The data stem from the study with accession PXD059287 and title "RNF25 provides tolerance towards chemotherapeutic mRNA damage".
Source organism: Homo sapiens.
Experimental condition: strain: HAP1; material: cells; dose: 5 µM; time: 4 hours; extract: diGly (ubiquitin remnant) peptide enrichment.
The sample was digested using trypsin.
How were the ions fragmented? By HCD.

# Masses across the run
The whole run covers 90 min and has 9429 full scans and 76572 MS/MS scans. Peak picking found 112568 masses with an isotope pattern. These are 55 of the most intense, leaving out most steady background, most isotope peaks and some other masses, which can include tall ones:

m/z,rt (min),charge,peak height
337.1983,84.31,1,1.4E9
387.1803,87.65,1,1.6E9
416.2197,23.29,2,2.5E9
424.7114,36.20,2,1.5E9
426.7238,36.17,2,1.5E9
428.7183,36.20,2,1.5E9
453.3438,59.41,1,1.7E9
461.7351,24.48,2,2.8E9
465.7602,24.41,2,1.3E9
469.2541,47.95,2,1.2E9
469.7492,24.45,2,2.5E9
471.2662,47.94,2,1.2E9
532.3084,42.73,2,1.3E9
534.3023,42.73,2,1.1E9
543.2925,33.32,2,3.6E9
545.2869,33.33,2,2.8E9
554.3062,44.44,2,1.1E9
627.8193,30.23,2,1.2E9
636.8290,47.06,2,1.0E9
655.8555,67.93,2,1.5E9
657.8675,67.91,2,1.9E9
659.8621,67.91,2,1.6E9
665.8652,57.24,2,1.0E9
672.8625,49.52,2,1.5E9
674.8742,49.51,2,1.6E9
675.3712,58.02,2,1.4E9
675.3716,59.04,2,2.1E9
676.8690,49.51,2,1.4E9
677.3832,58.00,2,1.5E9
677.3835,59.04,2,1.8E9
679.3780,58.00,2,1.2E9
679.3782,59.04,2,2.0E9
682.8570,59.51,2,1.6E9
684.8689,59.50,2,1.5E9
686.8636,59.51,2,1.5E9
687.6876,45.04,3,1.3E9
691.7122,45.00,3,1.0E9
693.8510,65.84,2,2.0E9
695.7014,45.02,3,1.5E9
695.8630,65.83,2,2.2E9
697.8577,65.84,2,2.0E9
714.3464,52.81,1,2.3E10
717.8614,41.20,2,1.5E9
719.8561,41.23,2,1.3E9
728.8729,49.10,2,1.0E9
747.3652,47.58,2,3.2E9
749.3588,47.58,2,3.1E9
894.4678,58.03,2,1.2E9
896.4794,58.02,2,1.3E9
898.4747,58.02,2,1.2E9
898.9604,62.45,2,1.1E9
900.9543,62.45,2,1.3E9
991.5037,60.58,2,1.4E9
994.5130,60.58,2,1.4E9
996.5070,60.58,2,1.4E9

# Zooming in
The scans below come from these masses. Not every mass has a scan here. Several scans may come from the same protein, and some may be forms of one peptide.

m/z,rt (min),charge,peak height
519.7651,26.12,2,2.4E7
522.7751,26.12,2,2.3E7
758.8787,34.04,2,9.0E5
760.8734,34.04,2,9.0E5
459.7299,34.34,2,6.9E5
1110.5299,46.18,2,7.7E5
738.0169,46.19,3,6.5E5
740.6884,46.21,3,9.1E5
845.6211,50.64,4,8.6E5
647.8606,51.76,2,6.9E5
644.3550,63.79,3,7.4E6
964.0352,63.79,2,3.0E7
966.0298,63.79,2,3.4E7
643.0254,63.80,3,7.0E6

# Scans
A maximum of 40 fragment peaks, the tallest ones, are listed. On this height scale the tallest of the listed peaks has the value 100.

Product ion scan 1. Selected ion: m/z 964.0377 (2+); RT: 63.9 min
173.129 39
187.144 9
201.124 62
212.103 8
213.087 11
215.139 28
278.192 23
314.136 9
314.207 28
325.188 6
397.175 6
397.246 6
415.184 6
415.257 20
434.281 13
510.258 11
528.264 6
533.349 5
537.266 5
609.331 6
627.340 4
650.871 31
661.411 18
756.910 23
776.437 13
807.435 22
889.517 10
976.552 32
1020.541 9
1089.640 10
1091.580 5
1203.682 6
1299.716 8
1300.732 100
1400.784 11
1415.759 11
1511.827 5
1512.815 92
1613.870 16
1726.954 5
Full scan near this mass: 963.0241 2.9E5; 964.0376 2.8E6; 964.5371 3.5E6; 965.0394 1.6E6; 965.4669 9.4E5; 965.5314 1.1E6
Peak identities: 278.19 is y2 +PR[Label:13C(6)], 434.28 is y4 +GV, 533.35 is y5 +V, 661.41 is y6 +Q, 776.44 is y7 +D, 889.52 is y8 +I, 976.55 is y9 +S, 1089.64 is y10 +L, 1203.68 is y11 +N, 1300.73 is y12 +P, 650.87 is y12²⁺, 1415.76 is y13 +D, 1512.82 is y14 +P, 756.91 is y14²⁺, 1613.87 is y15 +T, 807.44 is y15²⁺, 1726.95 is y16 +I, 201.12 is b2 +TV, 314.21 is b3 +I, 415.26 is b4 +T, 627.34 is b6 +PD, 397.25 is b4-H2O, 609.33 is b6-H2O, 1020.54 is b10-H2O, 173.13 is a2, 187.14 is internal IT-CO, 212.10 is internal PN, 213.09 is internal PD, 215.14 is internal IT, 314.14 is internal TPD, 325.19 is internal PNL, 537.27 is internal PDPNL
Suggested sequence: TVITPDPNLSIDQVGVPR[Label:13C(6)] (0.99)
From: DNA-directed RNA polymerase II subunit RPB1 (POLR2A, P24928)

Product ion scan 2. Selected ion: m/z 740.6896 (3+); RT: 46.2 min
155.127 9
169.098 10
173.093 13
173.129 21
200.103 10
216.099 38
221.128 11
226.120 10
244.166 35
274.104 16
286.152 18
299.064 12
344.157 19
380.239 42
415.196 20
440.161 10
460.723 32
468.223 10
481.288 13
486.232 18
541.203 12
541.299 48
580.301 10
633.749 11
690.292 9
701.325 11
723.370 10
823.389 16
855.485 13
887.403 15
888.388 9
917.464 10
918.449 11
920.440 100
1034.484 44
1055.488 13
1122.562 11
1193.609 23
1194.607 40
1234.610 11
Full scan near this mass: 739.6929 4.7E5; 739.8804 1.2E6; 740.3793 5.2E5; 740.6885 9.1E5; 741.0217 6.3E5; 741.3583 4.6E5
Peak identities: 155.13 is y1 +K[+8.0142], 380.24 is y3 +PQ, 481.29 is y4 +T, 823.39 is y6 +C[+125.0477]N, 920.44 is y7 +P, 460.72 is y7²⁺, 1034.48 is y8 +N, 1234.61 is y10 +SL, 216.10 is b2 +SQ, 344.16 is b3 +Q, 415.20 is b4 +A, 486.23 is b5 +A, 701.33 is b7 +QS, 468.22 is b5-H2O, 1055.49 is b11-H2O, 200.10 is internal QA, 226.12 is internal PQ, 274.10 is internal SAD, 440.16 is internal NPC[+125.0477]
Suggested sequence: SQQAAQSADVSLNPC[+125.0477]NTPQK[+8.0142] (0.90)
From: Centromere protein F (CENPF, P49454)

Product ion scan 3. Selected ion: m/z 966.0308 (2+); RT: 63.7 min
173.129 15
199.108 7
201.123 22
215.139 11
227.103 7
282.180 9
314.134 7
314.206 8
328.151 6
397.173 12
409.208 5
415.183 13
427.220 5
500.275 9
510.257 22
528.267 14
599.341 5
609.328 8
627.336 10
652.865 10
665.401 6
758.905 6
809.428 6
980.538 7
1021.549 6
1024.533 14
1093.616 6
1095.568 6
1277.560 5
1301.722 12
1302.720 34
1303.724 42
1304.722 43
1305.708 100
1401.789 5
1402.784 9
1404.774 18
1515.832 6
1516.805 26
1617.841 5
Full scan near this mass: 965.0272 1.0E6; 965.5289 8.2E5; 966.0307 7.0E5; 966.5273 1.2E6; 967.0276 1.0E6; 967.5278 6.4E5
Against scan 1, this peptide measures about 3.99 Da heavier. Recurring here: that scan's b2, b3 and b6. Moved by the same mass: that scan's y2 to 282.18, y6 to 665.40, y9 to 980.54, y10 to 1093.62, y12 to 1304.72.
Peak identities: 282.18 is y2 +PR[Label:13C(6)15N(4)], 665.40 is y6, 980.54 is y9 +SID, 1093.62 is y10 +L, 1304.72 is y12 +PN, 652.87 is y12²⁺, 1516.81 is y14 +PD, 758.91 is y14²⁺, 1617.84 is y15 +T, 809.43 is y15²⁺, 201.12 is b2 +TV, 314.21 is b3 +I, 627.34 is b6 +TPD, 609.33 is b6-H2O, 173.13 is a2, 599.34 is a6, 314.13 is internal TPD, 427.22 is internal ITPD
Suggested sequence: TVITPDPNLSIDQVGVPR[Label:13C(6)15N(4)] (0.90)
From: DNA-directed RNA polymerase II subunit RPB1 (POLR2A, P24928)

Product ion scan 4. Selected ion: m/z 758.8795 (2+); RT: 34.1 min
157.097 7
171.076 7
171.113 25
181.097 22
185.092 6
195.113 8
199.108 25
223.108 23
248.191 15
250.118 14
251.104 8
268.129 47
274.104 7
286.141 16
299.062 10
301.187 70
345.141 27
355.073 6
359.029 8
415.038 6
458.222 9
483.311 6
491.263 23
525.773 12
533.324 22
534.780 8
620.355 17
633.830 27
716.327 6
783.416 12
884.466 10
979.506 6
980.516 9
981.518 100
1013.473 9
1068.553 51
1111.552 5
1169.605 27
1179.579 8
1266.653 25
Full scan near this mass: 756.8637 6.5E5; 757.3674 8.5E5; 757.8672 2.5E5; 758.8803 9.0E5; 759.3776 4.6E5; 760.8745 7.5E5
Peak identities: 248.19 is y2 +PK[Label:2H(4)], 533.32 is y5 +PTS, 620.36 is y6 +S, 783.42 is y7 +Y, 884.47 is y8 +T, 981.52 is y9 +P, 491.26 is y9²⁺, 1068.55 is y10 +S, 534.78 is y10²⁺, 1169.61 is y11 +T, 1266.65 is y12 +P, 633.83 is y12²⁺, 251.10 is b2 +YS, 525.77 is y10-H2O²⁺, 716.33 is b7-H2O, 223.11 is a2, 157.10 is internal SP-CO, 171.11 is internal PT-CO, 181.10 is internal PT-H2O, 185.09 is internal SP, 199.11 is internal PT, 268.13 is internal SPT-H2O, 286.14 is internal SPT
Suggested sequence: YSPTSPTYSPTSPK[Label:2H(4)] (0.99)
From: DNA-directed RNA polymerase II subunit RPB1 (POLR2A, P24928)

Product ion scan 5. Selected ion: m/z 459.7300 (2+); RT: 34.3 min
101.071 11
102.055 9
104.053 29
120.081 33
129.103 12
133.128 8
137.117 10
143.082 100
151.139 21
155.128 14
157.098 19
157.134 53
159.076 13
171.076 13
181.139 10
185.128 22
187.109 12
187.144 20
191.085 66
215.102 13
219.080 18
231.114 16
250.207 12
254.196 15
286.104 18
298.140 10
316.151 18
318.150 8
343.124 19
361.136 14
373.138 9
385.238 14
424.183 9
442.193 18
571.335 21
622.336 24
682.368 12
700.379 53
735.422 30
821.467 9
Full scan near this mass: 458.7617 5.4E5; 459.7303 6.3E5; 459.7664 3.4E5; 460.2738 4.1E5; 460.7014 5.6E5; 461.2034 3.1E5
Peak identities: 155.13 is y1 +K[Label:13C(6)15N(2)], 254.20 is y2 +V, 385.24 is y3 +M, 571.34 is y5 +SV, 700.38 is y6 +E, 219.08 is b2 +SM, 137.12 is y1-H2O, 682.37 is y6-H2O, 191.09 is a2, 298.14 is internal ESV-H2O, 316.15 is internal ESV, 318.15 is internal SVM, 102.06 is Imm-E, 104.05 is Imm-M
Suggested sequence: SMESVMVK[Label:13C(6)15N(2)] (0.99)
From: DNA-directed RNA polymerase II subunit RPB1 (POLR2A, P24928)

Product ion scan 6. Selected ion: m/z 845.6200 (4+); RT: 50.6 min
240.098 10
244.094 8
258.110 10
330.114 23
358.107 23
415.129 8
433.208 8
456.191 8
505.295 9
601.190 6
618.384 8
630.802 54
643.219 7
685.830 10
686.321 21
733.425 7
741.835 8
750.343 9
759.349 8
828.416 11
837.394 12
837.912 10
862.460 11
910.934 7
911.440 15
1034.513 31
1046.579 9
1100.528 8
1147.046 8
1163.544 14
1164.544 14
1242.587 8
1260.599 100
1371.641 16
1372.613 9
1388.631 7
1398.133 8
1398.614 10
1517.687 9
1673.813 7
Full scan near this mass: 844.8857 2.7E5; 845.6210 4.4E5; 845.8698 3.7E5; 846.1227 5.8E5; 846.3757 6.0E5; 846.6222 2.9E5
Peak identities: 505.30 is y4, 618.38 is y5 +L, 862.46 is y7 +ED, 1034.51 is y9 +GD, 1163.54 is y10 +E, 1260.60 is y11 +P, 630.80 is y11²⁺, 1388.63 is y12 +Q, 1517.69 is y13 +E, 759.35 is y13²⁺, 1673.81 is y15 +GV, 837.39 is y15²⁺, 910.93 is y16²⁺ +F, 1398.13 is y24²⁺, 456.19 is b3 +NIC[+125.0477], 1242.59 is y11-H2O, 1371.64 is y12-NH3, 685.83 is y12-H2O²⁺, 686.32 is y12-NH3²⁺, 750.34 is y13-H2O²⁺, 240.10 is internal EQ-H2O, 244.09 is internal EGG, 258.11 is internal EQ, 330.11 is internal C[+125.0477]E-CO, 358.11 is internal C[+125.0477]E, 415.13 is internal C[+125.0477]EG, 433.21 is internal FGVE, 643.22 is internal PEGDED, 1164.54 is y10 iso1
Suggested sequence: NIC[+125.0477]EGGEEMDNK[+114.0429]FGVEQPEGDEDLTKEK (0.90)
From: DNA-directed RNA polymerase II subunit RPB1 (POLR2A, P24928)

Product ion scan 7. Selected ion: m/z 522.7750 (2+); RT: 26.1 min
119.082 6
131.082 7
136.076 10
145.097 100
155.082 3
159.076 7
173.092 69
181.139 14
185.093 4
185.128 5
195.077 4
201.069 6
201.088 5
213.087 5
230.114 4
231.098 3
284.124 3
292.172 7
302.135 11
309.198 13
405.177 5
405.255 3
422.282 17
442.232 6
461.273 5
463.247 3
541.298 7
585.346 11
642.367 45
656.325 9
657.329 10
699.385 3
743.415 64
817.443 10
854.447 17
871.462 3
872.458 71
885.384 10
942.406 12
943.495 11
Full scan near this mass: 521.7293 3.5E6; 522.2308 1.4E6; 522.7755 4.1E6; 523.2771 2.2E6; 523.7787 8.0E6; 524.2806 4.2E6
Peak identities: 181.14 is y1 +R[Label:13C(6)], 309.20 is y2 +Q, 422.28 is y3 +I, 585.35 is y4 +Y, 642.37 is y5 +G, 743.42 is y6 +T, 872.46 is y7 +E, 943.50 is y8 +A, 173.09 is b2 +TA, 302.14 is b3 +E, 292.17 is y2-NH3, 405.26 is y3-NH3, 854.45 is y7-H2O, 463.25 is y8-H2O²⁺, 155.08 is b2-H2O, 284.12 is b3-H2O, 145.10 is a2, 131.08 is internal TG-CO, 159.08 is internal TG, 201.09 is internal AE, 213.09 is internal ET-H2O, 231.10 is internal ET, 136.08 is Imm-Y
Suggested sequence: TAETGYIQR[Label:13C(6)] (0.99)
From: DNA-directed RNA polymerase II subunit RPB1 (POLR2A, P24928)

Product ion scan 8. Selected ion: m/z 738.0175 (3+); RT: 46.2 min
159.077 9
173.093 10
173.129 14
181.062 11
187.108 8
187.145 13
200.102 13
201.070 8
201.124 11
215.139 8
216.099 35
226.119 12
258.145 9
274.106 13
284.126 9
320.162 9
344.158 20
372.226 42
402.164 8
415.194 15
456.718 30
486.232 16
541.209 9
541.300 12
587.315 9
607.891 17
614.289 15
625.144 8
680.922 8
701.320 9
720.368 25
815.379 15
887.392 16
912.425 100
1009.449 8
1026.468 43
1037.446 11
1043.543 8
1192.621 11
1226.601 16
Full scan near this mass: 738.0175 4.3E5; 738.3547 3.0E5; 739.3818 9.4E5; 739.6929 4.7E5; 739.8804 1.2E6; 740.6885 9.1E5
Relative to scan 2, this peptide measures about 8.02 Da lighter. Shared peaks include scan 2's b2, b3, b4, b5 and b7. Moved by the same mass, divided by the ion's charge: that scan's y3 to 372.23, y6 to 815.38, y7 to 912.43, y7²⁺ to 456.72, y8 to 1026.47.
Peak identities: 372.23 is y3 +PQK, 587.32 is y5 +NT, 815.38 is y6 +C[+125.0477], 912.43 is y7 +P, 456.72 is y7²⁺, 1026.47 is y8 +N, 1226.60 is y10 +SL, 216.10 is b2 +SQ, 344.16 is b3 +Q, 415.19 is b4 +A, 486.23 is b5 +A, 614.29 is b6 +Q, 701.32 is b7 +S, 887.39 is b9 +AD, 258.15 is y2-NH3, 1009.45 is y8-NH3, 159.08 is internal SA, 173.13 is internal SL-CO, 187.11 is internal VS, 200.10 is internal QA, 201.12 is internal SL, 226.12 is internal PQ, 274.11 is internal SAD, 402.16 is internal QSAD, 541.21 is internal PC[+125.0477]NT
Suggested sequence: SQQAAQSADVSLNPC[+125.0477]NTPQK (0.90)
From: Centromere protein F (CENPF, P49454)

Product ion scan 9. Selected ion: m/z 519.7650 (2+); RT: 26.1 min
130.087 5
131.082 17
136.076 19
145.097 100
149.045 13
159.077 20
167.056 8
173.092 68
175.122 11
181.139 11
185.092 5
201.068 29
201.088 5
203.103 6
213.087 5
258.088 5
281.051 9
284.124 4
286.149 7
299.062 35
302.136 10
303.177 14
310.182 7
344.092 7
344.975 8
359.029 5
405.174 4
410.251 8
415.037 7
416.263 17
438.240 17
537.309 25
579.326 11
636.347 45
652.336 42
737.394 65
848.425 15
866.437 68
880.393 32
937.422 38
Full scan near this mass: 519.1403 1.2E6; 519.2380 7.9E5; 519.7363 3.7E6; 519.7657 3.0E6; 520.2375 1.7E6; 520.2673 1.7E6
Compared with scan 7, this peptide measures about 6.02 Da lighter. Recurring here: that scan's b2 and b3. Shifted by that mass: scan 7's y1 to 175.12, y2 to 303.18, y3 to 416.26, y4 to 579.33, y5 to 636.35.
Peak identities: 175.12 is y1 +R, 303.18 is y2 +Q, 416.26 is y3 +I, 579.33 is y4 +Y, 636.35 is y5 +G, 737.39 is y6 +T, 866.44 is y7 +E, 173.09 is b2 +TA, 302.14 is b3 +E, 286.15 is y2-NH3, 848.43 is y7-H2O, 284.12 is b3-H2O, 145.10 is a2, 131.08 is internal TG-CO, 159.08 is internal TG, 201.09 is internal AE, 136.08 is Imm-Y
Suggested sequence: TAETGYIQR (0.99)
From: DNA-directed RNA polymerase II subunit RPB1 (POLR2A, P24928)

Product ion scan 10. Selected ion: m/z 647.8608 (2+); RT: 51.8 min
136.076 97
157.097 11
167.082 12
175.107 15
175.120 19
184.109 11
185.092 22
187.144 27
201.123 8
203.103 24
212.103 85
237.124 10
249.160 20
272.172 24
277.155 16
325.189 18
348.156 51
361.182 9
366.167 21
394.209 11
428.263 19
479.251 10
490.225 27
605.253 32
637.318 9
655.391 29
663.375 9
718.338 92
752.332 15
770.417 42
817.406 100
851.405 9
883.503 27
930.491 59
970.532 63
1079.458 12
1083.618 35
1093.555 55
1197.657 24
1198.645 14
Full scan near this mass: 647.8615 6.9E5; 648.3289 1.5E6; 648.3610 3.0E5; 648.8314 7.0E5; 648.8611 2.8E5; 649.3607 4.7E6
Peak identities: 175.12 is y1 +R, 272.17 is y2 +P, 428.26 is y4 +GV, 655.39 is y6 +QV, 770.42 is y7 +D, 883.50 is y8 +I, 970.53 is y9 +S, 1083.62 is y10 +L, 1197.66 is y11 +N, 212.10 is b2 +PN, 325.19 is b3 +L, 394.21 is b4-H2O, 184.11 is a2
Suggested sequence: PNLSIDQVGVPR (0.99)
From: DNA-directed RNA polymerase II subunit RPB1 (POLR2A, P24928)

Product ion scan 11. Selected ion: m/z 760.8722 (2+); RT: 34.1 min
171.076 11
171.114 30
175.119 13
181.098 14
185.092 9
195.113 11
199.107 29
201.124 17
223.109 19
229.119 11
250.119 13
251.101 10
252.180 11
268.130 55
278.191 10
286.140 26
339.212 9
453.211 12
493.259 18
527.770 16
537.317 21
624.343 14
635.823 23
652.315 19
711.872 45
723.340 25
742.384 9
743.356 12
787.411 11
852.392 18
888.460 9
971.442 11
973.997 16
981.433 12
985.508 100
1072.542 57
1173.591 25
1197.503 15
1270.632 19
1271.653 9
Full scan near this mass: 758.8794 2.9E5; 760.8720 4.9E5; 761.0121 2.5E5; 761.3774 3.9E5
Compared with scan 4, this peptide measures about 3.99 Da heavier. Shared peaks include that scan's b2. Moved by the same mass: scan 4's y2 to 252.18, y5 to 537.32, y6 to 624.34, y7 to 787.41, y8 to 888.46.
Peak identities: 252.18 is y2 +PK[Label:13C(6)15N(2)], 339.21 is y3 +S, 537.32 is y5 +PT, 624.34 is y6 +S, 787.41 is y7 +Y, 888.46 is y8 +T, 985.51 is y9 +P, 493.26 is y9²⁺, 1072.54 is y10 +S, 1173.59 is y11 +T, 1270.63 is y12 +P, 635.82 is y12²⁺, 251.10 is b2 +YS, 527.77 is y10-H2O²⁺, 223.11 is a2, 171.11 is internal PT-CO, 181.10 is internal PT-H2O, 185.09 is internal SP, 199.11 is internal PT, 268.13 is internal SPT-H2O, 286.14 is internal SPT
Suggested sequence: YSPTSPTYSPTSPK[Label:13C(6)15N(2)] (0.99)
From: DNA-directed RNA polymerase II subunit RPB1 (POLR2A, P24928)

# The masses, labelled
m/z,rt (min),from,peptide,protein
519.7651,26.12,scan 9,TAETGYIQR,POLR2A
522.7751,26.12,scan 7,TAETGYIQR[Label:13C(6)],POLR2A
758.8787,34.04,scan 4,YSPTSPTYSPTSPK[Label:2H(4)],POLR2A
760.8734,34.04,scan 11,YSPTSPTYSPTSPK[Label:13C(6)15N(2)],POLR2A
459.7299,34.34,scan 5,SMESVMVK[Label:13C(6)15N(2)],POLR2A
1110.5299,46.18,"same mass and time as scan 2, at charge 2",SQQAAQSADVSLNPC[+125.0477]NTPQK[+8.0142],CENPF
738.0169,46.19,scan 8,SQQAAQSADVSLNPC[+125.0477]NTPQK,CENPF
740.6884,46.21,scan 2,SQQAAQSADVSLNPC[+125.0477]NTPQK[+8.0142],CENPF
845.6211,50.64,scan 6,NIC[+125.0477]EGGEEMDNK[+114.0429]FGVEQPEGDEDLTKEK,POLR2A
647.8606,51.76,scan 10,PNLSIDQVGVPR,POLR2A
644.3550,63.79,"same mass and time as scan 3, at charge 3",TVITPDPNLSIDQVGVPR[Label:13C(6)15N(4)],POLR2A
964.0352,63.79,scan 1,TVITPDPNLSIDQVGVPR[Label:13C(6)],POLR2A
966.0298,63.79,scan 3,TVITPDPNLSIDQVGVPR[Label:13C(6)15N(4)],POLR2A
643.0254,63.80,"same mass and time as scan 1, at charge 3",TVITPDPNLSIDQVGVPR[Label:13C(6)],POLR2A

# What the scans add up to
- Scans 1, 3, 4, 5, 6, 7, 9, 10 and 11: 6 peptides of DNA-directed RNA polymerase II subunit RPB1 (POLR2A, P24928). These scans cover residues 152-179, 365-382, 854-862, 867-874 and 1909-1922 of its 1970 residues.